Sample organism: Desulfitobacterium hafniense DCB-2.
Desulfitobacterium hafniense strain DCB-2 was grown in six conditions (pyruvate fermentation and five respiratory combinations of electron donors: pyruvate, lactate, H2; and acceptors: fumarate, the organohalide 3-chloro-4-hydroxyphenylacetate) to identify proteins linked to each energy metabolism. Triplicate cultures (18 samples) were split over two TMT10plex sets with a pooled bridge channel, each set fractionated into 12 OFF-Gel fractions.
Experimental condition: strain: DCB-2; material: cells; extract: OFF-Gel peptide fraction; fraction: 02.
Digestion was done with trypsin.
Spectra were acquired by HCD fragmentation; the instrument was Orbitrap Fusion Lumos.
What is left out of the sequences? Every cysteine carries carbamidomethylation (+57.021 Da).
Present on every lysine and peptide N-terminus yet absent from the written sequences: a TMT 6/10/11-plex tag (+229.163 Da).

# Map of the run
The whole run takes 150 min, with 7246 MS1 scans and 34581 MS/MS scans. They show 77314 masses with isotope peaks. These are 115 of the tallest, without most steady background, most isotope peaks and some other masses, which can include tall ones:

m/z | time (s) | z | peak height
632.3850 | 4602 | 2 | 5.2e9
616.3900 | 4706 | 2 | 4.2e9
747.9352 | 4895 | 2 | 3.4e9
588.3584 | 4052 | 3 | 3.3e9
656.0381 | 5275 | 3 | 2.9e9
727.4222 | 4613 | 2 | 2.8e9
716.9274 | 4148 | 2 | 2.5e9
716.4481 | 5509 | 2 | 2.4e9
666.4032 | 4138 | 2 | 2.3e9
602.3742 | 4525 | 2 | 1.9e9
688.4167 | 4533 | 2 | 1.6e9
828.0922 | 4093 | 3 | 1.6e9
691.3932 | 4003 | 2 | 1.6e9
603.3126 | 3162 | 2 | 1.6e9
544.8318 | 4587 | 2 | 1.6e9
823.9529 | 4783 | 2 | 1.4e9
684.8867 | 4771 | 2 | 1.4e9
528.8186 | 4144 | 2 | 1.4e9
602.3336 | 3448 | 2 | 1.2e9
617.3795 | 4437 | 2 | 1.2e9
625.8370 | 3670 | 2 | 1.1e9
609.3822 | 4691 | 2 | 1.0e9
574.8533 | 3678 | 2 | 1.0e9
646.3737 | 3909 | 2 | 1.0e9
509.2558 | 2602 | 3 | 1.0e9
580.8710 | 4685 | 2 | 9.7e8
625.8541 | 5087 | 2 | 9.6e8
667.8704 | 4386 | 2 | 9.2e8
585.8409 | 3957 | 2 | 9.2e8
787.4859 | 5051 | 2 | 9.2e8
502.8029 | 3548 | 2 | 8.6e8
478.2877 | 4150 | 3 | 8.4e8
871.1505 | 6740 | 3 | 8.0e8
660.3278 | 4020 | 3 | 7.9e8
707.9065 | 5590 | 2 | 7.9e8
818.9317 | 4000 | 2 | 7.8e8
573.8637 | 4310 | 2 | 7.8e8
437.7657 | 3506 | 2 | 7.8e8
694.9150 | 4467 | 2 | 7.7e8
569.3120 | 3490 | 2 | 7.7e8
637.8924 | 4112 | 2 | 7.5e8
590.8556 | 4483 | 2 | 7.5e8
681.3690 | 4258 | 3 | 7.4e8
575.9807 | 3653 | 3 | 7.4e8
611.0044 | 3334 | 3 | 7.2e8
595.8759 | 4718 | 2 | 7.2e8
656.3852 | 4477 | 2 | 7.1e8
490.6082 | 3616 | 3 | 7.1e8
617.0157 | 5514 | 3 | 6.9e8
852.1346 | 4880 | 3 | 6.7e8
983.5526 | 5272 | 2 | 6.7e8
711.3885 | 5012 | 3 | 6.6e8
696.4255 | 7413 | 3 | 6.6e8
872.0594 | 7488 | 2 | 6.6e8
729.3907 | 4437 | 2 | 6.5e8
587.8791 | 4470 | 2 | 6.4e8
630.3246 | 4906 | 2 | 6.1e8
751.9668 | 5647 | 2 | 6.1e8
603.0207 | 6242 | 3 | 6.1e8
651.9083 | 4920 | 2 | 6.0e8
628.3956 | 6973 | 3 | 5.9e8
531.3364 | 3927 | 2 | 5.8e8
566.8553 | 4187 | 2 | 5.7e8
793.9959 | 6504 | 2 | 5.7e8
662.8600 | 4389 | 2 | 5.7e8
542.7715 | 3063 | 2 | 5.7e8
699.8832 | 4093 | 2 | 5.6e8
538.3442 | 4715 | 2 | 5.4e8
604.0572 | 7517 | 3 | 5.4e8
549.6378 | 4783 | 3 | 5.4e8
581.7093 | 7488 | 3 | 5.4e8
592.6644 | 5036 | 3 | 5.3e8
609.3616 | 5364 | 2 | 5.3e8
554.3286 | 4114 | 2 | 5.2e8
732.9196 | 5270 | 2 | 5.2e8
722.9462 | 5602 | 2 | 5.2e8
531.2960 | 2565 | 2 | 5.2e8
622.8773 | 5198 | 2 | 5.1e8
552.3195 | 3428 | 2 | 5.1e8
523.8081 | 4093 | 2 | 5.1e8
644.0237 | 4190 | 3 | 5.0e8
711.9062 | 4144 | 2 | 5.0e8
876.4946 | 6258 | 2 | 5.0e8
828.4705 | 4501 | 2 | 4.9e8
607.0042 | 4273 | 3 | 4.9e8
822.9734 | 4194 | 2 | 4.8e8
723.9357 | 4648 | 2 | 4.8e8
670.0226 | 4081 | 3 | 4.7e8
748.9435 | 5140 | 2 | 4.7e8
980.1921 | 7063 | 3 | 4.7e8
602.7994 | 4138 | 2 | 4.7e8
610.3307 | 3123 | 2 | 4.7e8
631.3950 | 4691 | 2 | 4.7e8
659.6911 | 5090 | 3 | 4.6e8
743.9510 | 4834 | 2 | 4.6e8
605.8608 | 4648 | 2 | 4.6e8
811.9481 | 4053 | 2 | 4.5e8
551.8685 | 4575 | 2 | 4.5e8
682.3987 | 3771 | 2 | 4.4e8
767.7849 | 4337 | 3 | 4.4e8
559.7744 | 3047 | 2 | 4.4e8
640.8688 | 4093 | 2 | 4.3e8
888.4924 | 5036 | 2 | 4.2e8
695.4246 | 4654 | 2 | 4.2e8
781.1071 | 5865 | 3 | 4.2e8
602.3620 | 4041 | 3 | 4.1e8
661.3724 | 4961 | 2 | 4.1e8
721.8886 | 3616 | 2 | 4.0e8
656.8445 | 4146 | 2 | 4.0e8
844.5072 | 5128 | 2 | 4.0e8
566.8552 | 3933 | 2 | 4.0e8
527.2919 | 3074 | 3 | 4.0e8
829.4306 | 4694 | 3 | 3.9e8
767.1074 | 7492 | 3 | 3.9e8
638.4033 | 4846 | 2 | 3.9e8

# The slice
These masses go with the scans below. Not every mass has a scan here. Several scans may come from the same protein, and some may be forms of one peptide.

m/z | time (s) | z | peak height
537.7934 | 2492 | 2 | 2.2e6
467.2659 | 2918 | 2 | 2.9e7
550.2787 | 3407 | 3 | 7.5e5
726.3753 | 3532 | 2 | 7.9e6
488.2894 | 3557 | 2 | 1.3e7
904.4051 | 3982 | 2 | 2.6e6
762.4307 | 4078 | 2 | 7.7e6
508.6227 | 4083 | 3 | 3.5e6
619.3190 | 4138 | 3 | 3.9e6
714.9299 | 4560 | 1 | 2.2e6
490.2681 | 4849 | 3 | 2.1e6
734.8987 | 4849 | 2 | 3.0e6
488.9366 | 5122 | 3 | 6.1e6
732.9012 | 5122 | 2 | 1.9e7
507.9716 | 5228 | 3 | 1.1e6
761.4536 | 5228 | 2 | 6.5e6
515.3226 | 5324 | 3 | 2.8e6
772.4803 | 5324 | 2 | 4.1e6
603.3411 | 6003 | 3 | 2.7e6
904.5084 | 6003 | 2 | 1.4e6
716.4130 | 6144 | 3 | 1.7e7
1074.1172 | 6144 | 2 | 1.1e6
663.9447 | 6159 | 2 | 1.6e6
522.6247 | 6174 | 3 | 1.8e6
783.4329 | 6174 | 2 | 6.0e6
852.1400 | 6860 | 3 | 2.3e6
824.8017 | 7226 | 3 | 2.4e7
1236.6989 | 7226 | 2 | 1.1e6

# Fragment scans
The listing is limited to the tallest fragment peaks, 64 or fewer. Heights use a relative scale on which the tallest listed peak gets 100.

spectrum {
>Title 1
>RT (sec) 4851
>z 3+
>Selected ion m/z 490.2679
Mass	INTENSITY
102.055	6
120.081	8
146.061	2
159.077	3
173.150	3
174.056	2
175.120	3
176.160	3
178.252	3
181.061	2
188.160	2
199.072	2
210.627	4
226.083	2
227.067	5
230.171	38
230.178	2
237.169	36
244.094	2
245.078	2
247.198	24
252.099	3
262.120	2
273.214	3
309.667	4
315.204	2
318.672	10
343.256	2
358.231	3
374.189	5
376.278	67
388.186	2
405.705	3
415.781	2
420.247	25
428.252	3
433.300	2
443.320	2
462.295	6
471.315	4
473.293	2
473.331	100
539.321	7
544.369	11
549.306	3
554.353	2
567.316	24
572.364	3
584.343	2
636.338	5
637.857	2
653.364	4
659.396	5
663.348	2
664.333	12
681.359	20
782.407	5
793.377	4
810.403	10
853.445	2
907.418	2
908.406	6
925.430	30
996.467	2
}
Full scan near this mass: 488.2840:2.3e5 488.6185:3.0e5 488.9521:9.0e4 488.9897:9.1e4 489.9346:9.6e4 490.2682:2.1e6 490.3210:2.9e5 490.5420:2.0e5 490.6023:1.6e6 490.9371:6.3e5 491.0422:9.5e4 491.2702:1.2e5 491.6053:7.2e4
Peak annotations: 376.28 y1 +K, 473.33 y2 +P, 237.17 y2^2, 544.37 y3 +A, 659.40 y4 +D, 420.25 b1 +W(kyn), 567.32 b2 +F, 681.36 b3 +N, 810.40 b4 +E, 925.43 b5 +D, 996.47 b6 +A, 549.31 b2-H2O, 663.35 b3-H2O, 664.33 b3-NH3, 793.38 b4-NH3, 907.42 b5-H2O, 908.41 b5-NH3, 539.32 a2, 653.36 a3, 782.41 a4, 226.08 int(NE-H2O), 227.07 int(ED-H2O), 244.09 int(NE), 245.08 int(ED), 262.12 int(FN), 102.06 imm. E, 120.08 imm. F, 230.17 tag ion
Sequence: W(kyn)FNEDAPK (confidence 0.90)

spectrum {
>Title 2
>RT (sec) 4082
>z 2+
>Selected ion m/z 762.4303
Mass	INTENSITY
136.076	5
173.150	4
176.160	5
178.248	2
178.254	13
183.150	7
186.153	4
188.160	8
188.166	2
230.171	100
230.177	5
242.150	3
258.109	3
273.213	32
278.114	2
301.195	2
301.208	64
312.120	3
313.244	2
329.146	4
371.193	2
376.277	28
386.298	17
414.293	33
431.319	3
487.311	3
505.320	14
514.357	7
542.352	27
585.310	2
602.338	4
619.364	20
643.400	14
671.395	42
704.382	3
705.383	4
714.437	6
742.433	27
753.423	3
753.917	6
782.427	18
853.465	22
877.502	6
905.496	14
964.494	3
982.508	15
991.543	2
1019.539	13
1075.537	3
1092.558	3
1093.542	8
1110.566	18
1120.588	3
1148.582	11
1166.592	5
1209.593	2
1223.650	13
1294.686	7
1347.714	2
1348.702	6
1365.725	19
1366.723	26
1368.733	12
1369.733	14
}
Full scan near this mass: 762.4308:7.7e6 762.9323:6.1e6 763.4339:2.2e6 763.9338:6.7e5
Peak annotations: 376.28 y1 +K, 505.32 y2 +E, 619.36 y3 +N, 782.43 y4 +Y, 853.47 y5 +A, 982.51 y6 +E, 1110.57 y7 +Q, 1223.65 y8 +I, 301.21 b1 +A, 414.29 b2 +I, 542.35 b3 +Q, 671.40 b4 +E, 742.43 b5 +A, 905.50 b6 +Y, 1019.54 b7 +N, 1148.58 b8 +E, 487.31 y2-H2O, 602.34 y3-NH3, 964.49 y6-H2O, 1092.56 y7-H2O, 1093.54 y7-NH3, 273.21 a1, 386.30 a2, 514.36 a3, 643.40 a4, 714.44 a5, 877.50 a6, 991.54 a7, 1120.59 a8, 753.42 precursor-H2O^2, 753.92 precursor-NH3^2, 242.15 int(IQ), 258.11 int(QE), 278.11 int(YN), 329.15 int(QEA), 371.19 int(IQE), 136.08 imm. Y, 230.17 tag ion
Sequence: AIQEAYNEK (confidence 0.99)

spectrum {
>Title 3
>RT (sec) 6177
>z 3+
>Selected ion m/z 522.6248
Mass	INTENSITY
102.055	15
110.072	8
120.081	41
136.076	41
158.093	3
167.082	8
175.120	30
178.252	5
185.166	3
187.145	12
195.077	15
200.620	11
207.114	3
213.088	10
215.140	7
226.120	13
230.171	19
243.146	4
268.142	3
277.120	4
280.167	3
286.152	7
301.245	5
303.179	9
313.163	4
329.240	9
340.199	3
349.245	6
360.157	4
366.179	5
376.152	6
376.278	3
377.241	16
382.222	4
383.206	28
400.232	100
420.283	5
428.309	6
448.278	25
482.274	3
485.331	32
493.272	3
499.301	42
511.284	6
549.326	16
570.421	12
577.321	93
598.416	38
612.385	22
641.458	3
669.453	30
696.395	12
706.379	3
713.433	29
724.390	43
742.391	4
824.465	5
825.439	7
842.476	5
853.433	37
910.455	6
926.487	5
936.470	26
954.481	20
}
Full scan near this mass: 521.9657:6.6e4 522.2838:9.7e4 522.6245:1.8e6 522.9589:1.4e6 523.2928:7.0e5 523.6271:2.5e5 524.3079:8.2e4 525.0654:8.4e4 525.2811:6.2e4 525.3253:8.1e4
Peak annotations: 175.12 y1 +R, 303.18 y2 +Q, 400.23 y3 +P, 200.62 y3^2, 499.30 y4 +V, 612.39 y5 +L, 713.43 y6 +T, 842.48 y7 +E, 377.24 b1 +F, 448.28 b2 +A, 577.32 b3 +E, 724.39 b4 +F, 853.43 b5 +E, 954.48 b6 +T, 158.09 y1-NH3, 286.15 y2-NH3, 382.22 y3-H2O, 383.21 y3-NH3, 482.27 y4-NH3, 824.47 y7-H2O, 706.38 b4-H2O, 936.47 b6-H2O, 349.25 a1, 420.28 a2, 549.33 a3, 696.40 a4, 825.44 a5, 926.49 a6, 187.15 int(TL-CO), 215.14 int(TL), 226.12 int(PQ), 277.12 int(EF), 102.06 imm. E, 120.08 imm. F, 230.17 tag ion
Sequence: FAEFETLVPQR (confidence 0.99)

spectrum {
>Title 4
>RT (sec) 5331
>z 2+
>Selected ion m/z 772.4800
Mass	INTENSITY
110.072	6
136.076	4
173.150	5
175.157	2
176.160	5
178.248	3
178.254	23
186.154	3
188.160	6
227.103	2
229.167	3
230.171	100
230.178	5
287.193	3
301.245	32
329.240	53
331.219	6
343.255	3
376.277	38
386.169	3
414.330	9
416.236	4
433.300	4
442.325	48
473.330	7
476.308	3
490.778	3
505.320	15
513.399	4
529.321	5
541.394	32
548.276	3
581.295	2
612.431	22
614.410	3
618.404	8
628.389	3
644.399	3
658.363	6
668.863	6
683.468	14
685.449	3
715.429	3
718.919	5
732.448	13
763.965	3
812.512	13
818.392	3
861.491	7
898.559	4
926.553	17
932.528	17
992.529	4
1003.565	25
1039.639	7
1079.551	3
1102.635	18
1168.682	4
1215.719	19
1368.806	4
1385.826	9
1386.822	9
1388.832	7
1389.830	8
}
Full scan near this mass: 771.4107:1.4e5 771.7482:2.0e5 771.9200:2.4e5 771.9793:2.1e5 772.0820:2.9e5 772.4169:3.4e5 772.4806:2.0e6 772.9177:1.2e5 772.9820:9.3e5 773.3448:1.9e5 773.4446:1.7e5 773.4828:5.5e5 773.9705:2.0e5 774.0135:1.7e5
Peak annotations: 376.28 y1 +K, 505.32 y2 +E, 618.40 y3 +I, 732.45 y4 +N, 861.49 y5 +E, 932.53 y6 +A, 1003.57 y7 +A, 1102.64 y8 +V, 1215.72 y9 +L, 329.24 b1 +V, 442.33 b2 +L, 541.39 b3 +V, 612.43 b4 +A, 683.47 b5 +A, 812.51 b6 +E, 926.55 b7 +N, 1039.64 b8 +I, 1168.68 b9 +E, 301.25 a1, 414.33 a2, 513.40 a3, 898.56 a7, 763.97 precursor-NH3^2, 386.17 int(AAEN), 230.17 tag ion
Sequence: VLVAAENIEK (confidence 0.99)

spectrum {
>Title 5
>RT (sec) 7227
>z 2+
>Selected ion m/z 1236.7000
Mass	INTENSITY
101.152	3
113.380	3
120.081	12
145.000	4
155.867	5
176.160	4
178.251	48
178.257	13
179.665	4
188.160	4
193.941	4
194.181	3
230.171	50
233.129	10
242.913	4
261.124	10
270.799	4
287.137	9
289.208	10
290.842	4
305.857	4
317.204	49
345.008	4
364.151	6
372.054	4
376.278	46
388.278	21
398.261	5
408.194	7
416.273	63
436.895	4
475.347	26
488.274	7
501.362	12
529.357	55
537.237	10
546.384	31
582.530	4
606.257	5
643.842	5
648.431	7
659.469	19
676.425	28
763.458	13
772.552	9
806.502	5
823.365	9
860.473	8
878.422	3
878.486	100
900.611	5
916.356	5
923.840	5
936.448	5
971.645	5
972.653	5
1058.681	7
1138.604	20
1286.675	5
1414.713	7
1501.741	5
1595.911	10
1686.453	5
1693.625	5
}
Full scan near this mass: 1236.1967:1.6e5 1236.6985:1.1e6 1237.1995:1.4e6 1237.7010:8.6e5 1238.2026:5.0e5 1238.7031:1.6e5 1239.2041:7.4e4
Peak annotations: 376.28 y1 +K, 475.35 y2 +V, 546.38 y3 +A, 659.47 y4 +I, 772.55 y5 +I, 900.61 y6 +Q, 971.65 y7 +A, 1058.68 y8 +S, 317.20 b1 +S, 416.27 b2 +V, 529.36 b3 +L, 676.43 b4 +F, 763.46 b5 +S, 878.49 b6 +D, 1138.60 b8 +PY, 1414.71 b10 +FE, 1501.74 b11 +S, 398.26 b2-H2O, 860.47 b6-H2O, 289.21 a1, 388.28 a2, 501.36 a3, 648.43 a4, 233.13 int(PY-CO), 261.12 int(PY), 287.14 int(SAQ), 364.15 int(FES), 408.19 int(PYF), 537.24 int(PYFE), 120.08 imm. F, 230.17 tag ion, 972.65 y7 iso1
Sequence: SVLFSDPYFESAQIIAVK (confidence 0.99)

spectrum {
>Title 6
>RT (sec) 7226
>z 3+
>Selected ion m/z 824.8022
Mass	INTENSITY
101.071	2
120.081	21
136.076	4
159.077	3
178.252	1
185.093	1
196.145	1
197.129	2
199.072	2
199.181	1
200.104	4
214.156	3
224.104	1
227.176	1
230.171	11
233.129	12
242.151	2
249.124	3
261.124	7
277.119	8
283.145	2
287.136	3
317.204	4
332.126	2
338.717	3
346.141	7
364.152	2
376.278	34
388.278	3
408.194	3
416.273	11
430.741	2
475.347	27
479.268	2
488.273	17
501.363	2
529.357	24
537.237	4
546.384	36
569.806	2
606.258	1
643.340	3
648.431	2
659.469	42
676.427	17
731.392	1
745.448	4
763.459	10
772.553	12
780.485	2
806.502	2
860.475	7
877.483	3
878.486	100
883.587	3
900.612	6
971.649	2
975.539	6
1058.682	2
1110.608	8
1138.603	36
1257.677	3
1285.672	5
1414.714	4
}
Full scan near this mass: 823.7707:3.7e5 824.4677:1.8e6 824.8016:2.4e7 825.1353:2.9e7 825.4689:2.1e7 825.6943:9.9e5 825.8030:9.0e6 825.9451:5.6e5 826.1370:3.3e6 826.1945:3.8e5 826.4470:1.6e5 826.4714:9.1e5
The same neutral mass as scan 5, at another charge and at about the same time. Shared peaks include that scan's y1, y2, y3, y4, y5, y6, y7 and y8.
Peak annotations: 376.28 y1 +K, 475.35 y2 +V, 546.38 y3 +A, 659.47 y4 +I, 772.55 y5 +I, 900.61 y6 +Q, 971.65 y7 +A, 1058.68 y8 +S, 317.20 b1 +S, 416.27 b2 +V, 529.36 b3 +L, 676.43 b4 +F, 763.46 b5 +S, 878.49 b6 +D, 975.54 b7 +P, 1138.60 b8 +Y, 1285.67 b9 +F, 1414.71 b10 +E, 883.59 y6-NH3, 745.45 b5-H2O, 860.48 b6-H2O, 388.28 a2, 501.36 a3, 648.43 a4, 1110.61 a8, 1257.68 a9, 159.08 int(SA), 199.18 int(II-CO), 200.10 int(AQ), 214.16 int(QI-CO), 227.18 int(II), 233.13 int(PY-CO), 242.15 int(QI), 249.12 int(FE-CO), 261.12 int(PY), 277.12 int(FE), 287.14 int(SAQ), 346.14 int(FES-H2O), 364.15 int(FES), 408.19 int(PYF), 537.24 int(PYFE), 101.07 imm. Q, 120.08 imm. F, 136.08 imm. Y, 230.17 tag ion
Sequence: SVLFSDPYFESAQIIAVK (confidence 0.99)

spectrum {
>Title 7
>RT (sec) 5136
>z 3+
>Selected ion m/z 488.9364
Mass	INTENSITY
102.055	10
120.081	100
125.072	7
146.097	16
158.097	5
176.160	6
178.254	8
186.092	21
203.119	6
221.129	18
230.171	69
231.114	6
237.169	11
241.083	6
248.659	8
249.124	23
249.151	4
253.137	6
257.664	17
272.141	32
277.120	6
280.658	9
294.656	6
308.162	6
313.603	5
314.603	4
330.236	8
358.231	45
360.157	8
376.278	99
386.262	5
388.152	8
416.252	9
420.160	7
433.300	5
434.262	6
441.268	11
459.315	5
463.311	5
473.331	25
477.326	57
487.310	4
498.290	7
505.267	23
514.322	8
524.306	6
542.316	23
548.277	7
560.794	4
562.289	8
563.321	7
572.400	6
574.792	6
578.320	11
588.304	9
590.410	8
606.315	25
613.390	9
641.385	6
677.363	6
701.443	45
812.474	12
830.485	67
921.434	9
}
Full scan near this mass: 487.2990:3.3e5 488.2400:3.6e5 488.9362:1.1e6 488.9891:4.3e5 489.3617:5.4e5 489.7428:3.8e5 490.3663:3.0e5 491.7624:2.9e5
Against scan 1, this peptide measures about 3.99 Da lighter. The peaks in common include scan 1's y1, y2 and y2^2. Moved by the same mass: that scan's b1 to 416.25, b2 to 563.32, b3 to 677.36, b5 to 921.43.
Peak annotations: 376.28 y1 +K, 473.33 y2 +P, 237.17 y2^2, 416.25 b1 +W, 563.32 b2 +F, 677.36 b3 +N, 921.43 b5 +ED, 641.39 y4-H2O, 102.06 imm. E, 120.08 imm. F, 230.17 tag ion
Sequence: WFNEDAPK (confidence 0.98)

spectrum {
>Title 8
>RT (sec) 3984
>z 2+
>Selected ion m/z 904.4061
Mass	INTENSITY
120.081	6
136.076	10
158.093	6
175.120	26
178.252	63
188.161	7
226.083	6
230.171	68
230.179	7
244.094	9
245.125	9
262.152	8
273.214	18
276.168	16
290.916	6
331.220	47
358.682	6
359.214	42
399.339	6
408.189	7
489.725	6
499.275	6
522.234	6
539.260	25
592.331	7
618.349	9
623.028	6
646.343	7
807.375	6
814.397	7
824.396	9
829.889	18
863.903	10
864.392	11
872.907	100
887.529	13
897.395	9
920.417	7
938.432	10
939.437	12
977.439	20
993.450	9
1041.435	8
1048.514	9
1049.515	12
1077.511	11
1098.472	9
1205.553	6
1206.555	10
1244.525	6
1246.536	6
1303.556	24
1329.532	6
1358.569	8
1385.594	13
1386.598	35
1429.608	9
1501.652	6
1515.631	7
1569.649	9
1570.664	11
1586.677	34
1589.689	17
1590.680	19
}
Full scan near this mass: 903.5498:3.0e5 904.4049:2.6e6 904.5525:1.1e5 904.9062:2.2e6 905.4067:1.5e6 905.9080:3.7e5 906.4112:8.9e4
Peak annotations: 175.12 y1 +R, 262.15 y2 +S, 539.26 y4 +NY, 824.40 y7 +GVE, 938.43 y8 +N, 1098.47 y9 +C, 359.21 b1 +E, 1041.44 b7, 158.09 y1-NH3, 245.13 y2-NH3, 408.19 y3-NH3, 522.23 y4-NH3, 807.38 y7-NH3, 920.42 y8-H2O, 1385.59 y12-CH4SO, 499.28 b3-CH4SO, 646.34 b4-CH4SO, 977.44 b7-CH4SO, 1205.55 b9-CH4SO, 331.22 a1, 120.08 imm. F, 136.08 imm. Y, 230.17 tag ion, 939.44 y8 iso1
Sequence: EM(ox)GFCNGVENYSR (confidence 0.98)

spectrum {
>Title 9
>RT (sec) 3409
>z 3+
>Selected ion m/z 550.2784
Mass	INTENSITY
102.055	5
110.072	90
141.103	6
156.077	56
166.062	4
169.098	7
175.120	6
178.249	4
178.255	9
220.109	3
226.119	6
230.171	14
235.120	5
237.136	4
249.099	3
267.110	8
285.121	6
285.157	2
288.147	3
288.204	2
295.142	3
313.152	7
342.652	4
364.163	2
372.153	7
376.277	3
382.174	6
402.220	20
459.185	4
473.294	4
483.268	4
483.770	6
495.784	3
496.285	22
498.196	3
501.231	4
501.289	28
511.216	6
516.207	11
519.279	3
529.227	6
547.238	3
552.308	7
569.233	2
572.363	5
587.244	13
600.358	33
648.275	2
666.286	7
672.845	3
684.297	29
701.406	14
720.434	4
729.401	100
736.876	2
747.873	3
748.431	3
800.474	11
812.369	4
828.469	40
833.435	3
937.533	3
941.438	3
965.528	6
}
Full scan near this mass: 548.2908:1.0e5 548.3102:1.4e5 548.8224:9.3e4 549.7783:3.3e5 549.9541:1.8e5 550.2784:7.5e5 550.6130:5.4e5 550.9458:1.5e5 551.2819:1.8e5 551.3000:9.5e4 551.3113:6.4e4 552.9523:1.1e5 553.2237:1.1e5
Peak annotations: 156.08 y1 +H, 285.12 y2 +E, 372.15 y3 +S, 459.19 y4 +S, 516.21 y5 +G, 587.24 y6 +A, 684.30 y7 +P, 342.65 y7^2, 402.22 b2 +GD, 501.29 b3 +V, 600.36 b4 +V, 729.40 b5 +E, 828.47 b6 +V, 965.53 b7 +H, 483.27 b7^2, 267.11 y2-H2O, 498.20 y5-H2O, 569.23 y6-H2O, 666.29 y7-H2O, 473.29 a3, 572.36 a4, 701.41 a5, 800.47 a6, 937.53 a7, 141.10 int(PA-CO), 169.10 int(PA), 226.12 int(PAG), 235.12 int(HP), 237.14 int(VH), 313.15 int(PAGS), 529.23 int(PAGSSE), 102.06 imm. E, 110.07 imm. H, 230.17 tag ion
Sequence: GDVVEVHPAGSSEH (confidence 0.99)

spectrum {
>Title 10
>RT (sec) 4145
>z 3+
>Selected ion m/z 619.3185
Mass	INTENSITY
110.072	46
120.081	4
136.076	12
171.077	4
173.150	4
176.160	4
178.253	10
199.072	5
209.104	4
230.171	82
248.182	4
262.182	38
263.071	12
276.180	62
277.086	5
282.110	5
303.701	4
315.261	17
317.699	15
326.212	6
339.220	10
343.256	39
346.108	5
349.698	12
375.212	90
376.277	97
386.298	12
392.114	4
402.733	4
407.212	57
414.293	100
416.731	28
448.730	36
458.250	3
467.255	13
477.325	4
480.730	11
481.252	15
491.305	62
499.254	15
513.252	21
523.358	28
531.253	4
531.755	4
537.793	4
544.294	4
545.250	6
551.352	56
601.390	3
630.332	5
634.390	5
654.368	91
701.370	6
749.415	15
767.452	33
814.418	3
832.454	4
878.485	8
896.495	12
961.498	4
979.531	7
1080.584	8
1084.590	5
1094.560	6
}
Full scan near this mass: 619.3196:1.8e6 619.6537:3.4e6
Peak annotations: 376.28 y1 +K, 491.31 y2 +D, 654.37 y3 +Y, 767.45 y4 +L, 896.50 y5 +E, 343.26 b1 +L, 414.29 b2 +A, 551.35 b3 +H, 276.18 b3^2, 349.70 b4^2 +M(ox), 407.21 b5^2 +D, 480.73 b6^2 +M(ox), 545.25 b7^2 +E, 878.49 y5-H2O, 979.53 y6-CH4SO, 1094.56 y7-CH4SO, 634.39 b4-CH4SO, 749.42 b5-CH4SO, 315.26 a1, 386.30 a2, 523.36 a3, 209.10 int(AH), 263.07 int(M(ox)D), 277.09 int(M(ox)E), 392.11 int(DM(ox)E), 110.07 imm. H, 136.08 imm. Y, 230.17 tag ion
Sequence: LAHM(ox)DM(ox)ELYDK (confidence 0.99)

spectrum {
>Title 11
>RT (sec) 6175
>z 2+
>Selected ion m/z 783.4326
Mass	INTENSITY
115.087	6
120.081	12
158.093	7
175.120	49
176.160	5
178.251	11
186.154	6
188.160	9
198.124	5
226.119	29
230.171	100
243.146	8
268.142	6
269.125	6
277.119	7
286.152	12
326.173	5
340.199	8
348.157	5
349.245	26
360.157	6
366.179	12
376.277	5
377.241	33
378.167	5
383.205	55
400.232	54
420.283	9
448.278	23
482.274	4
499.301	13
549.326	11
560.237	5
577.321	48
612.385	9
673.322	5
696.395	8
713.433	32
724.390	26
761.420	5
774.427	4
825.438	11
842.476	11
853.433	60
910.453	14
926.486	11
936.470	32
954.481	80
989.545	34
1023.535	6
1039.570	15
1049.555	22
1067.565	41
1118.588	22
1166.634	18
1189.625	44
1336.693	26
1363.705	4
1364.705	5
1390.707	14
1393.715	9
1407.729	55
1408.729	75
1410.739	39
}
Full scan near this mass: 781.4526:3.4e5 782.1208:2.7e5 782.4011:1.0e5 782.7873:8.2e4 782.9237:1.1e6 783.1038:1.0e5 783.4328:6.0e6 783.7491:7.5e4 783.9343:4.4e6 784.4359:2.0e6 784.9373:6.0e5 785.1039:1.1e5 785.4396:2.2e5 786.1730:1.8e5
The same neutral mass as scan 3, at another charge and at about the same time. Recurring here: scan 3's b5, b6, y1, y3, y4, y5, y6 and y7.
Peak annotations: 175.12 y1 +R, 400.23 y3 +PQ, 499.30 y4 +V, 612.39 y5 +L, 713.43 y6 +T, 842.48 y7 +E, 989.55 y8 +F, 1118.59 y9 +E, 1189.63 y10 +A, 377.24 b1 +F, 448.28 b2 +A, 577.32 b3 +E, 724.39 b4 +F, 853.43 b5 +E, 954.48 b6 +T, 1067.57 b7 +L, 1166.63 b8 +V, 158.09 y1-NH3, 286.15 y2-NH3, 383.21 y3-NH3, 482.27 y4-NH3, 936.47 b6-H2O, 1049.56 b7-H2O, 349.25 a1, 420.28 a2, 549.33 a3, 696.40 a4, 825.44 a5, 926.49 a6, 1039.57 a7, 774.43 precursor-H2O^2, 198.12 int(PQ-CO), 226.12 int(PQ), 277.12 int(EF), 348.16 int(AEF), 360.16 int(FET-H2O), 378.17 int(FET), 120.08 imm. F, 230.17 tag ion
Sequence: FAEFETLVPQR (confidence 0.99)

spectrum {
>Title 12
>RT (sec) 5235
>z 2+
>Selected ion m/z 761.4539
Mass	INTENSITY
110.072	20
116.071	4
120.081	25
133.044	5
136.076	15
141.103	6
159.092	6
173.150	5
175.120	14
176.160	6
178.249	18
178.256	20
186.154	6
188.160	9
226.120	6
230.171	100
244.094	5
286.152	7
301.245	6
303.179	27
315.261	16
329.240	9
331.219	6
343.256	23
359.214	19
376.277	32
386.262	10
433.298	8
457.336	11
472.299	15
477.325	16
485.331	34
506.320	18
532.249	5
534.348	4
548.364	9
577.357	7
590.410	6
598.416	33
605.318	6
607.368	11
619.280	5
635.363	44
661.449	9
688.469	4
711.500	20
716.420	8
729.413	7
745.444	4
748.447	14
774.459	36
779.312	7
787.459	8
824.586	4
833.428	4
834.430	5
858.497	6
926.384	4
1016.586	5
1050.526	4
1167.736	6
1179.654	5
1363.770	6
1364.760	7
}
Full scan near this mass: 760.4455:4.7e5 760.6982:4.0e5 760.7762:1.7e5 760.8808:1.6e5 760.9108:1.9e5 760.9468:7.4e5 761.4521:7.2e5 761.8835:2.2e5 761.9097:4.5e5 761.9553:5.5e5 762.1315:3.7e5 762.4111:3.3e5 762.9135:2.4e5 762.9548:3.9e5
Peak annotations: 376.28 y1 +K, 477.33 y2 +T, 548.36 y3 +A, 774.46 y5 +PE, 1016.59 y7 +EI, 1179.65 y8 +Y, 343.26 b1 +I, 506.32 b2 +Y, 635.36 b3 +E, 748.45 b4 +I, 315.26 a1, 607.37 a3, 136.08 imm. Y, 230.17 tag ion
Sequence: IYEIPEATK (confidence 0.99)
Looks chimeric with: VGVIILTGANHGQGQDQEAFCSGGDQR/4 at m/z 761.63, with 175.12 y1, 303.18 y2, 386.26 b2, 485.33 b3, 532.25 y5, 598.42 b4, 619.28 y6, 711.50 b5, 779.31 y7, 824.59 b6, 926.38 y8, 1167.74 b10

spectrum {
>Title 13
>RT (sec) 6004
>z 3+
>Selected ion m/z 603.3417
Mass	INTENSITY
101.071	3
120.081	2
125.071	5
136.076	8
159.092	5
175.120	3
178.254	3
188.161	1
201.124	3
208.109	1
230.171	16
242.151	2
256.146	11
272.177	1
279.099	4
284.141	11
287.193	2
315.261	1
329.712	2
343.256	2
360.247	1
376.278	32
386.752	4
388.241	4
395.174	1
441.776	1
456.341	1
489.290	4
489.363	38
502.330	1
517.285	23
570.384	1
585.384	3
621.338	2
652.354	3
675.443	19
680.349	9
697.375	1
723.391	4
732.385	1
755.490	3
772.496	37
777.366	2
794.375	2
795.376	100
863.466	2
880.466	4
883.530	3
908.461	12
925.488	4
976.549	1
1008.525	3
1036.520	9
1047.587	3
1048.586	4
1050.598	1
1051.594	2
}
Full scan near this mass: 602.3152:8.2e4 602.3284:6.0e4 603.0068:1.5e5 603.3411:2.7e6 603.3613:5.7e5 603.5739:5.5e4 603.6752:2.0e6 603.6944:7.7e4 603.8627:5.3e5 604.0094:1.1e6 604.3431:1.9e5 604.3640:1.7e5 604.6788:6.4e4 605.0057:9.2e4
Peak annotations: 376.28 y1 +K, 489.36 y2 +L, 675.44 y3 +W, 772.50 y4 +P, 386.75 y4^2, 287.19 b1 +G, 388.24 b2 +T, 517.29 b3 +E, 680.35 b4 +Y, 795.38 b5 +D, 908.46 b6 +L, 1036.52 b7 +Q, 329.71 y3-NH3^2, 883.53 y5-NH3, 777.37 b5-H2O, 360.25 a2, 489.29 a3, 652.35 a4, 880.47 a6, 1008.53 a7, 242.15 int(LQ), 256.15 int(PW-CO), 279.10 int(YD), 284.14 int(PW), 101.07 imm. Q, 136.08 imm. Y, 159.09 imm. W, 230.17 tag ion
Sequence: GTEYDLQPWLK (confidence 0.99)

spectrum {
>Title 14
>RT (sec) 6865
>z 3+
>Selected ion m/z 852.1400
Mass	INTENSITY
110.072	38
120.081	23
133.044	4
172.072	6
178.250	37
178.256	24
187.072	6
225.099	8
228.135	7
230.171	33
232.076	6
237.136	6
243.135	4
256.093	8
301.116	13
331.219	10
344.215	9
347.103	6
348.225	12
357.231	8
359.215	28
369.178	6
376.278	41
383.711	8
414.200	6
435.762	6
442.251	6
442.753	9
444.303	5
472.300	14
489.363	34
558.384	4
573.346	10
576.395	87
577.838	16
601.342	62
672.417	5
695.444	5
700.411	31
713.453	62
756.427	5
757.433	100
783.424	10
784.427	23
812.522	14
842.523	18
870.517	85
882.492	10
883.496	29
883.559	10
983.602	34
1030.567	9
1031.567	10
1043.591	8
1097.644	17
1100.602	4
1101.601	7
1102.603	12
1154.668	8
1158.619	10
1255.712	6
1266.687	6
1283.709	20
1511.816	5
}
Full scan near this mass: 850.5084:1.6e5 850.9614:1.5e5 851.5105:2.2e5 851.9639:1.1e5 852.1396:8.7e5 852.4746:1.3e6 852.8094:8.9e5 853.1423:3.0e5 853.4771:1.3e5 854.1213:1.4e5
Peak annotations: 376.28 y1 +K, 489.36 y2 +L, 576.40 y3 +S, 713.45 y4 +H, 357.23 y4^2, 812.52 y5 +V, 883.56 y6 +A, 1043.59 y7 +C, 1158.62 y8 +D, 359.22 b1 +E, 472.30 b2 +L, 601.34 b3 +E, 700.41 b4 +V, 757.43 b5 +G, 870.52 b6 +L, 983.60 b7 +L, 1097.64 b8 +N, 1154.67 b9 +G, 1283.71 b10 +E, 1511.82 b12 +ID, 558.38 y3-H2O, 695.44 y4-H2O, 348.23 y4-H2O^2, 1266.69 b10-NH3, 331.22 a1, 444.30 a2, 573.35 a3, 672.42 a4, 842.52 a6, 1255.71 a10, 172.07 int(NG), 187.07 int(GE), 225.10 int(HS), 228.14 int(LN), 232.08 int(CA), 237.14 int(VH), 243.14 int(LE), 301.12 int(NGE), 347.10 int(DCA), 414.20 int(LNGE), 110.07 imm. H, 133.04 imm. C(cam), 230.17 tag ion
Sequence: ELEVGLLNGEIDCAVHSLK (confidence 0.99)

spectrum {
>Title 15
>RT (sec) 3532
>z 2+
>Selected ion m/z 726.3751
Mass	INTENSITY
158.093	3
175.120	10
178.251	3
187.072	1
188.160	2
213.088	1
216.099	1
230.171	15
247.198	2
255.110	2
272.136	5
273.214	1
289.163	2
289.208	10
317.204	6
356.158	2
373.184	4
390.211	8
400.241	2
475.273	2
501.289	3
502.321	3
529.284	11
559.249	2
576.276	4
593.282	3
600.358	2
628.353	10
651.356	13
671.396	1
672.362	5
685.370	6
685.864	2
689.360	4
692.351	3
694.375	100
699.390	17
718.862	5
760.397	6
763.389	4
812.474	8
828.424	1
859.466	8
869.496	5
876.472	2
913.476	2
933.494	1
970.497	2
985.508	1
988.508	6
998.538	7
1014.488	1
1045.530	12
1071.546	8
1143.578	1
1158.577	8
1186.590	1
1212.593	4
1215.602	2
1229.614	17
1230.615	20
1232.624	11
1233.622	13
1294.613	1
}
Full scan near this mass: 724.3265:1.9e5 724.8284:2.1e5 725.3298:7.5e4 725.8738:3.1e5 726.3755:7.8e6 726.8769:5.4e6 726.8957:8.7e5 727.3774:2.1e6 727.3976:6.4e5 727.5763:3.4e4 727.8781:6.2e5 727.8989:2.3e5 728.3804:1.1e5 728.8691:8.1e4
Peak annotations: 175.12 y1 +R, 289.16 y2 +N, 390.21 y3 +T, 576.28 y5 +GE, 689.36 y6 +I, 760.40 y7 +A, 859.47 y8 +V, 988.51 y9 +E, 317.20 b1 +S, 593.28 b3 +M(ox)E, 692.35 b4 +V, 763.39 b5 +A, 876.47 b6 +I, 933.49 b7 +G, 158.09 y1-NH3, 272.14 y2-NH3, 373.18 y3-NH3, 559.25 y5-NH3, 970.50 y9-H2O, 1071.55 y10-CH4SO, 400.24 b2-CH4SO, 529.28 b3-CH4SO, 628.35 b4-CH4SO, 699.39 b5-CH4SO, 812.47 b6-CH4SO, 869.50 b7-CH4SO, 998.54 b8-CH4SO, 289.21 a1, 694.38 precursor-CH4SO^2, 230.17 tag ion
Sequence: SM(ox)EVAIGETNR (confidence 0.99)

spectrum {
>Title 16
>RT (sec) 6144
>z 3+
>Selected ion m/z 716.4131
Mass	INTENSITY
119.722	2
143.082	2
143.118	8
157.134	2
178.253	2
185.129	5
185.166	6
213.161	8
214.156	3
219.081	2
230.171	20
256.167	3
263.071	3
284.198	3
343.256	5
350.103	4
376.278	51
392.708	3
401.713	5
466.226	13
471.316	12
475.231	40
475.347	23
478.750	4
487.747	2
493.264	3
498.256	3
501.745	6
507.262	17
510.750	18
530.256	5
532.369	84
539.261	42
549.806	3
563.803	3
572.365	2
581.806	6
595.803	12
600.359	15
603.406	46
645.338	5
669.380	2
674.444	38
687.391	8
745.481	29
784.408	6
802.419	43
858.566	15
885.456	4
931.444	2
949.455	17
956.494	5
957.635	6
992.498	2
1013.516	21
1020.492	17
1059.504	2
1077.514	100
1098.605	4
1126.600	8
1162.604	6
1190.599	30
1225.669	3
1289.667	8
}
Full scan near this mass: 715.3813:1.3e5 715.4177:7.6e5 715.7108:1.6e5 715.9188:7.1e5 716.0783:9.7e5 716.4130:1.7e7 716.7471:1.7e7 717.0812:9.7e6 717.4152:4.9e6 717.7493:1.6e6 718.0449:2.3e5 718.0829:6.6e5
Peak annotations: 376.28 y1 +K, 475.35 y2 +V, 532.37 y3 +G, 603.41 y4 +A, 674.44 y5 +A, 745.48 y6 +A, 858.57 y7 +L, 957.64 y8 +V, 343.26 b1 +L, 471.32 b2 +Q, 600.36 b3 +E, 687.39 b4 +S, 802.42 b5 +D, 949.46 b6 +M(ox), 1020.49 b7 +A, 1077.51 b8 +G, 1190.60 b9 +I, 1289.67 b10 +V, 669.38 b4-H2O, 784.41 b5-H2O, 885.46 b6-CH4SO, 931.44 b6-H2O, 956.49 b7-CH4SO, 1013.52 b8-CH4SO, 1059.50 b8-H2O, 1126.60 b9-CH4SO, 1225.67 b10-CH4SO, 572.37 a3, 992.50 a7, 1162.60 a9, 143.08 int(AA), 157.13 int(LA-CO), 185.13 int(LA), 185.17 int(IV-CO), 213.16 int(IV), 219.08 int(M(ox)A), 256.17 int(LAA), 263.07 int(DM(ox)), 284.20 int(VLA), 350.10 int(SDM(ox)), 230.17 tag ion
Sequence: LQESDM(ox)AGIVLAAAGVK (confidence 0.99)

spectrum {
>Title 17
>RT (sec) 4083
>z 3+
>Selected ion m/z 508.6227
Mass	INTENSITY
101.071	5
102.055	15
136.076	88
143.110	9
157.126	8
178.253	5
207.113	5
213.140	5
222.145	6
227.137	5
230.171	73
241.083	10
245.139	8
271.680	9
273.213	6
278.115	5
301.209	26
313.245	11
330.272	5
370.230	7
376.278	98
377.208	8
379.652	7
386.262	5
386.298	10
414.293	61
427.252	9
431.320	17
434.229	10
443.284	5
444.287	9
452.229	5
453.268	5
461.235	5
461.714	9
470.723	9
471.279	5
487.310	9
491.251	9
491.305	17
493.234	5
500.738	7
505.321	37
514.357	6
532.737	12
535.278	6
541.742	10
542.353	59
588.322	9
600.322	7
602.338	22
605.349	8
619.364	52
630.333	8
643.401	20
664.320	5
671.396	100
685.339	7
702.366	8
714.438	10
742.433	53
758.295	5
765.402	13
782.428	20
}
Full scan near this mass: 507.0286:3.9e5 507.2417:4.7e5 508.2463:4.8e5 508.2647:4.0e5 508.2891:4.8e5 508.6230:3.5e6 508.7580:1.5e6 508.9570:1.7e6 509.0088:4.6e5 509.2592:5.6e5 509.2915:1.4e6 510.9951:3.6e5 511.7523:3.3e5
Same neutral mass as scan 2, at another charge and at about the same time. The peaks in common include scan 2's b2, b3, b4, b5, y1, y2, y3 and y4.
Peak annotations: 376.28 y1 +K, 505.32 y2 +E, 619.36 y3 +N, 782.43 y4 +Y, 301.21 b1 +A, 414.29 b2 +I, 542.35 b3 +Q, 671.40 b4 +E, 742.43 b5 +A, 487.31 y2-H2O, 602.34 y3-NH3, 765.40 y4-NH3, 273.21 a1, 386.30 a2, 514.36 a3, 643.40 a4, 714.44 a5, 278.12 int(YN), 101.07 imm. Q, 102.06 imm. E, 136.08 imm. Y, 230.17 tag ion
Sequence: AIQEAYNEK (confidence 0.99)

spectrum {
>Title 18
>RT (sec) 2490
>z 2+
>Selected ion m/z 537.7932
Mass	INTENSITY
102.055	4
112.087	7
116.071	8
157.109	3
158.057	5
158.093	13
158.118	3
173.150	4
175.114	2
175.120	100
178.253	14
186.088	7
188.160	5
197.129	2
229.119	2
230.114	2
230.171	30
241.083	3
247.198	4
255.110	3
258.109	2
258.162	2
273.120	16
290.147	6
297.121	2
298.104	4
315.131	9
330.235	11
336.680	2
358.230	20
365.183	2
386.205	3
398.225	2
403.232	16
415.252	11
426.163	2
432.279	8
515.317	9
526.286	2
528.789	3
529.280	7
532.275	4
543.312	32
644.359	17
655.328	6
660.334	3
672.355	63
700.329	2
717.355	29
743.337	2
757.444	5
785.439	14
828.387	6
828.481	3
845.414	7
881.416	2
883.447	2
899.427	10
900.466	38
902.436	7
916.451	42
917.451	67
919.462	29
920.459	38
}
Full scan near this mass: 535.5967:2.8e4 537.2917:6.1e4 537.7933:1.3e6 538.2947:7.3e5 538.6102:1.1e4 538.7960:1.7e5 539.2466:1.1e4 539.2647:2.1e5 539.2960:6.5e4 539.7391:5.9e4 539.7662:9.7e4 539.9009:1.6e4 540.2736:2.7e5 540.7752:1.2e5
Peak annotations: 175.12 y1 +R, 290.15 y2 +D, 403.23 y3 +I, 532.28 y4 +E, 660.33 y5 +Q, 717.36 y6 +G, 358.23 b1 +Q, 415.25 b2 +G, 543.31 b3 +Q, 672.36 b4 +E, 785.44 b5 +I, 900.47 b6 +D, 157.11 y1-H2O, 158.09 y1-NH3, 273.12 y2-NH3, 386.21 y3-NH3, 700.33 y6-NH3, 398.23 b2-NH3, 526.29 b3-NH3, 655.33 b4-NH3, 883.45 b6-NH3, 330.24 a1, 515.32 a3, 644.36 a4, 757.44 a5, 528.79 precursor-H2O^2, 529.28 precursor-NH3^2, 186.09 int(GQ), 229.12 int(ID), 230.11 int(QE-CO), 258.11 int(QE), 297.12 int(GQE-H2O), 315.13 int(GQE), 102.06 imm. E, 112.09 imm. R-NH3, 230.17 tag ion
Sequence: QGQEIDR (confidence 0.99)

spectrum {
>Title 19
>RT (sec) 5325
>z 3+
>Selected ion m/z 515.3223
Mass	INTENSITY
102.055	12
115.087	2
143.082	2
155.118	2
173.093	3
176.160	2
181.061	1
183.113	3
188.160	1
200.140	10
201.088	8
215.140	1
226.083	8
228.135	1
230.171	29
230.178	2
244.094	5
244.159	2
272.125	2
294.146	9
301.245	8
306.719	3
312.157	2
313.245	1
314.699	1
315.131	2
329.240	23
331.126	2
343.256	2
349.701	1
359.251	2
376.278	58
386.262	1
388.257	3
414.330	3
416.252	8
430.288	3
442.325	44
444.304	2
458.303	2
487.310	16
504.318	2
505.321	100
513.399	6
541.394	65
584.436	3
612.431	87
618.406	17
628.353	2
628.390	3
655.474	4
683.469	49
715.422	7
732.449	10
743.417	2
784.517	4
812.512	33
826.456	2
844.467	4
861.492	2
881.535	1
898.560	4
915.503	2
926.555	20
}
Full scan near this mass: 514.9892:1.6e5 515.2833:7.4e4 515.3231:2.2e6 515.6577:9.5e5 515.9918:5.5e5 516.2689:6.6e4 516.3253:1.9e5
Same neutral mass as scan 4, at another charge and at about the same time. Recurring here: scan 4's b5, b6, b7, y1, y2, y3, y4 and y5.
Peak annotations: 376.28 y1 +K, 505.32 y2 +E, 618.41 y3 +I, 732.45 y4 +N, 861.49 y5 +E, 329.24 b1 +V, 442.33 b2 +L, 541.39 b3 +V, 612.43 b4 +A, 683.47 b5 +A, 812.51 b6 +E, 926.56 b7 +N, 359.25 y1-NH3, 487.31 y2-H2O, 244.16 y2-H2O^2, 715.42 y4-NH3, 844.47 y5-NH3, 915.50 y6-NH3, 301.25 a1, 414.33 a2, 513.40 a3, 584.44 a4, 655.47 a5, 784.52 a6, 898.56 a7, 115.09 int(AA-CO), 143.08 int(AA), 173.09 int(AE-CO), 200.14 int(NI-CO), 201.09 int(AE), 226.08 int(EN-H2O), 228.14 int(NI), 244.09 int(EN), 272.13 int(AAE), 315.13 int(AEN), 102.06 imm. E, 230.17 tag ion
Sequence: VLVAAENIEK (confidence 0.99)

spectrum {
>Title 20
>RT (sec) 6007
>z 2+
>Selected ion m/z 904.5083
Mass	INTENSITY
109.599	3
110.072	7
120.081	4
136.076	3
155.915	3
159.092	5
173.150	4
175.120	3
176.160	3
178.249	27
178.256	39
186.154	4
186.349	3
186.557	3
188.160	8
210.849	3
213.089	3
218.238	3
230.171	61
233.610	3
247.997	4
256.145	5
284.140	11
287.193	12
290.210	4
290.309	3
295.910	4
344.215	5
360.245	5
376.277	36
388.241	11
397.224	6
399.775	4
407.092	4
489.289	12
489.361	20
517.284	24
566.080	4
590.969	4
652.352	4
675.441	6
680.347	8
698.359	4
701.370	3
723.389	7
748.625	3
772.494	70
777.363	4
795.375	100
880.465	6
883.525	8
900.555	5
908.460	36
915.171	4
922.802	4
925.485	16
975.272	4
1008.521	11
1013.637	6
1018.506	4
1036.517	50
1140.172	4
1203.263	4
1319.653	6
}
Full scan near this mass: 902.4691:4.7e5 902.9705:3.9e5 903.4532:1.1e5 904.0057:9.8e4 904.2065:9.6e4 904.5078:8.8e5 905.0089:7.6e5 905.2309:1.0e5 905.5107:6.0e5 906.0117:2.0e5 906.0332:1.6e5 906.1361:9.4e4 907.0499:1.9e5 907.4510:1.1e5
Same neutral mass as scan 13, in a different charge state and at about the same time. Shared peaks include that scan's b4, b5, b6, b7, y1, y2, y3 and y4.
Peak annotations: 376.28 y1 +K, 489.36 y2 +L, 675.44 y3 +W, 772.49 y4 +P, 900.56 y5 +Q, 1013.64 y6 +L, 287.19 b1 +G, 388.24 b2 +T, 517.28 b3 +E, 680.35 b4 +Y, 795.38 b5 +D, 908.46 b6 +L, 1036.52 b7 +Q, 1319.65 b9 +PW, 883.53 y5-NH3, 777.36 b5-H2O, 1018.51 b7-H2O, 360.25 a2, 489.29 a3, 652.35 a4, 880.47 a6, 1008.52 a7, 256.15 int(PW-CO), 284.14 int(PW), 397.22 int(PWL), 136.08 imm. Y, 159.09 imm. W, 230.17 tag ion
Sequence: GTEYDLQPWLK (confidence 0.99)

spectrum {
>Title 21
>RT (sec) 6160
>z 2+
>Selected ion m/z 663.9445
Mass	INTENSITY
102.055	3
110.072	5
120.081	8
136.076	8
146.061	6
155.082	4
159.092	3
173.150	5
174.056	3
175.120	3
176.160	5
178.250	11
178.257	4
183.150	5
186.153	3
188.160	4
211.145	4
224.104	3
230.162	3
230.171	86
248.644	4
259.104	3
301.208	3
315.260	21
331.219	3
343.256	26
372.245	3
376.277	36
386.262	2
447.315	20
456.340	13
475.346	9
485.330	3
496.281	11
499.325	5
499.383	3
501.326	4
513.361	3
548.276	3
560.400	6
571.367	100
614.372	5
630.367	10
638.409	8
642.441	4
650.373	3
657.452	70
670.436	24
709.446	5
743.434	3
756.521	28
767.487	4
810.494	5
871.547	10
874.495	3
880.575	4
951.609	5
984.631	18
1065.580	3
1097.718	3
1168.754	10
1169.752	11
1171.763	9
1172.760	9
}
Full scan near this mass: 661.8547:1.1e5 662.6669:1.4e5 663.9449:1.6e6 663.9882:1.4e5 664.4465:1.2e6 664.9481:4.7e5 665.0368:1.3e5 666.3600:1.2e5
Peak annotations: 376.28 y1 +K, 447.32 y2 +A, 560.40 y3 +L, 657.45 y4 +P, 756.52 y5 +V, 871.55 y6 +D, 984.63 y7 +L, 343.26 b1 +I, 456.34 b2 +L, 571.37 b3 +D, 670.44 b4 +V, 767.49 b5 +P, 880.58 b6 +L, 951.61 b7 +A, 315.26 a1, 642.44 a4, 183.15 int(PL-CO), 211.15 int(PL), 230.17 tag ion
Sequence: ILDVPLAK (confidence 0.99)

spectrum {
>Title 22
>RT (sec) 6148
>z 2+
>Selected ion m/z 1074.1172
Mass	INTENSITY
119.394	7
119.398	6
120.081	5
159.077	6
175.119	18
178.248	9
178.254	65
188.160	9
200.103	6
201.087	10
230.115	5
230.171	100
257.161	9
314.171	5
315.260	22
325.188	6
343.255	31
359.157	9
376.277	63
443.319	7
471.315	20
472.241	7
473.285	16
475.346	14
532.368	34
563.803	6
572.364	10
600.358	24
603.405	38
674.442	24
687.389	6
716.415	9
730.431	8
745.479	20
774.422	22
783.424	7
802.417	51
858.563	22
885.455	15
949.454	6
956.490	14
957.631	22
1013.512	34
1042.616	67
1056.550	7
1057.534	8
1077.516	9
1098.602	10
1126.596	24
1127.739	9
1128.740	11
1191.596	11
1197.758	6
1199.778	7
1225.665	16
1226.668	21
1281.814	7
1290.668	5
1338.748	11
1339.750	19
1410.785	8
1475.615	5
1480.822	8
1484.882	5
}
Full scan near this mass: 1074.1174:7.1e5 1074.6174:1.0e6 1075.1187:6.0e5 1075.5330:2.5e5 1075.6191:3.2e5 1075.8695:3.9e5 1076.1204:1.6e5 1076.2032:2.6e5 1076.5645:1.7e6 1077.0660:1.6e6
Same neutral mass as scan 16, in a different charge state and at about the same time. Shared peaks include that scan's y1, y2, y3, y4, y5, y6, y7 and y8.
Peak annotations: 376.28 y1 +K, 475.35 y2 +V, 532.37 y3 +G, 603.41 y4 +A, 674.44 y5 +A, 745.48 y6 +A, 858.56 y7 +L, 957.63 y8 +V, 1127.74 y10 +GI, 343.26 b1 +L, 471.32 b2 +Q, 600.36 b3 +E, 687.39 b4 +S, 802.42 b5 +D, 949.45 b6 +M(ox), 1077.52 b8 +AG, 1281.81 y12-CH4SO, 885.46 b6-CH4SO, 956.49 b7-CH4SO, 1013.51 b8-CH4SO, 1126.60 b9-CH4SO, 1225.67 b10-CH4SO, 1338.75 b11-CH4SO, 1480.82 b13-CH4SO, 315.26 a1, 443.32 a2, 572.36 a3, 774.42 a5, 200.10 int(AAG), 230.17 tag ion, 1128.74 y10 iso1, 1226.67 b10-CH4SO iso1
Sequence: LQESDM(ox)AGIVLAAAGVK (confidence 0.99)

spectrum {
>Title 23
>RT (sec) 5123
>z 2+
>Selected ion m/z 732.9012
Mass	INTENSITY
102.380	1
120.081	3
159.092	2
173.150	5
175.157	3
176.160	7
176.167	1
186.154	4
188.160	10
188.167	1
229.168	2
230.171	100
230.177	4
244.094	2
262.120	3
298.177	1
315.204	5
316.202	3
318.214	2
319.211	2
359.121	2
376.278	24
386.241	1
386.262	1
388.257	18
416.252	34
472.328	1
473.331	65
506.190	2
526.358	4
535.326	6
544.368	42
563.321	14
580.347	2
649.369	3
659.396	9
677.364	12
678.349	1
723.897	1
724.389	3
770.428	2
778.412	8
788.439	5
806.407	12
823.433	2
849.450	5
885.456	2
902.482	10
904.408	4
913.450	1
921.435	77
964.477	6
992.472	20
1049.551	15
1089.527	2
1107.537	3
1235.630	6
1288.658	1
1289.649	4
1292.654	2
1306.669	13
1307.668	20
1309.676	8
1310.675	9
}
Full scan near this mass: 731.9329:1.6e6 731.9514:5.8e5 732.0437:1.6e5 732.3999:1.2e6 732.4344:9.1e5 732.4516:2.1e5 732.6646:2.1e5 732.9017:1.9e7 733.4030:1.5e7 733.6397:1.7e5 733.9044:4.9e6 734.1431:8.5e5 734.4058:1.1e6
Same neutral mass as scan 7, at another charge and at about the same time. Shared peaks include scan 7's b1, b2, b3, b5, y1 and y2.
Peak annotations: 376.28 y1 +K, 473.33 y2 +P, 544.37 y3 +A, 659.40 y4 +D, 788.44 y5 +E, 902.48 y6 +N, 1049.55 y7 +F, 416.25 b1 +W, 563.32 b2 +F, 677.36 b3 +N, 806.41 b4 +E, 921.44 b5 +D, 992.47 b6 +A, 1089.53 b7 +P, 526.36 y3-H2O, 770.43 y5-H2O, 885.46 y6-NH3, 904.41 b5-NH3, 388.26 a1, 535.33 a2, 649.37 a3, 778.41 a4, 964.48 a6, 723.90 precursor-H2O^2, 724.39 precursor-NH3^2, 244.09 int(NE), 262.12 int(FN), 359.12 int(NED), 506.19 int(FNED), 120.08 imm. F, 159.09 imm. W, 230.17 tag ion
Sequence: WFNEDAPK (confidence 0.99)

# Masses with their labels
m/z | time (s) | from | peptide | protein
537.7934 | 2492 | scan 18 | QGQEIDR | uvrB
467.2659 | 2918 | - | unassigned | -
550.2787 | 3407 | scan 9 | GDVVEVHPAGSSEH | uvrB
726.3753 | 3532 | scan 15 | SM(ox)EVAIGETNR | uvrB
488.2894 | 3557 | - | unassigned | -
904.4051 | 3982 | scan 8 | EM(ox)GFCNGVENYSR | uvrB
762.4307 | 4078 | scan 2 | AIQEAYNEK | uvrB
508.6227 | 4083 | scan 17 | AIQEAYNEK | uvrB
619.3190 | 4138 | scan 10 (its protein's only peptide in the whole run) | LAHM(ox)DM(ox)ELYDK | Radical SAM domain protein (B8FTU1) (rests on one peptide)
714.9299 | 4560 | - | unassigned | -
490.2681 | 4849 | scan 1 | W(kyn)FNEDAPK | Extracellular solute-binding protein family 3 (B8FYZ5)
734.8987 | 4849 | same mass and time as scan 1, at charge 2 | W(kyn)FNEDAPK | Extracellular solute-binding protein family 3 (B8FYZ5)
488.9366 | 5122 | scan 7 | WFNEDAPK | Extracellular solute-binding protein family 3 (B8FYZ5)
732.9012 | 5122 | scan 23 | WFNEDAPK | Extracellular solute-binding protein family 3 (B8FYZ5)
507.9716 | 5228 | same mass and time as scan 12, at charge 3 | IYEIPEATK | uvrB
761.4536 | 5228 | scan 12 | IYEIPEATK | uvrB
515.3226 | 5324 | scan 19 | VLVAAENIEK | uvrB
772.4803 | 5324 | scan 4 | VLVAAENIEK | uvrB
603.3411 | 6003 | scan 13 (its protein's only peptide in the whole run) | GTEYDLQPWLK | Aldo/keto reductase (B8FYJ3) (rests on one peptide)
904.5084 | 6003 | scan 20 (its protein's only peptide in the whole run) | GTEYDLQPWLK | Aldo/keto reductase (B8FYJ3) (rests on one peptide)
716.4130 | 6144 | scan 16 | LQESDM(ox)AGIVLAAAGVK | hemC
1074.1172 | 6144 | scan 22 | LQESDM(ox)AGIVLAAAGVK | hemC
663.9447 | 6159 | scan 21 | ILDVPLAK | hemC
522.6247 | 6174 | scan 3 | FAEFETLVPQR | uvrB
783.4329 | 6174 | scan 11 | FAEFETLVPQR | uvrB
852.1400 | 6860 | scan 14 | ELEVGLLNGEIDCAVHSLK | hemC
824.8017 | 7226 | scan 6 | SVLFSDPYFESAQIIAVK | Extracellular solute-binding protein family 3 (B8FYZ5)
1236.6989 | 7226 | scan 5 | SVLFSDPYFESAQIIAVK | Extracellular solute-binding protein family 3 (B8FYZ5)

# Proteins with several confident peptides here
- Scans 1, 5, 6, 7 and 23: 2 peptides of Extracellular solute-binding protein family 3 (Dhaf_4752, B8FYZ5). These scans cover residues 122-139 and 261-268 of its 269 residues.
- Scans 2, 3, 4, 8, 9, 11, 12, 15, 17, 18 and 19: 8 peptides of UvrABC system protein B (uvrB, B8FYX8). These scans cover residues 161-167, 195-208, 254-263, 297-309, 377-387, 557-567, 570-578 and 590-598 of its 683 residues.
- Scans 14, 16, 21 and 22: 3 peptides of Porphobilinogen deaminase (hemC, B8G2M2). These scans cover residues 46-53, 63-81 and 157-173 of its 308 residues.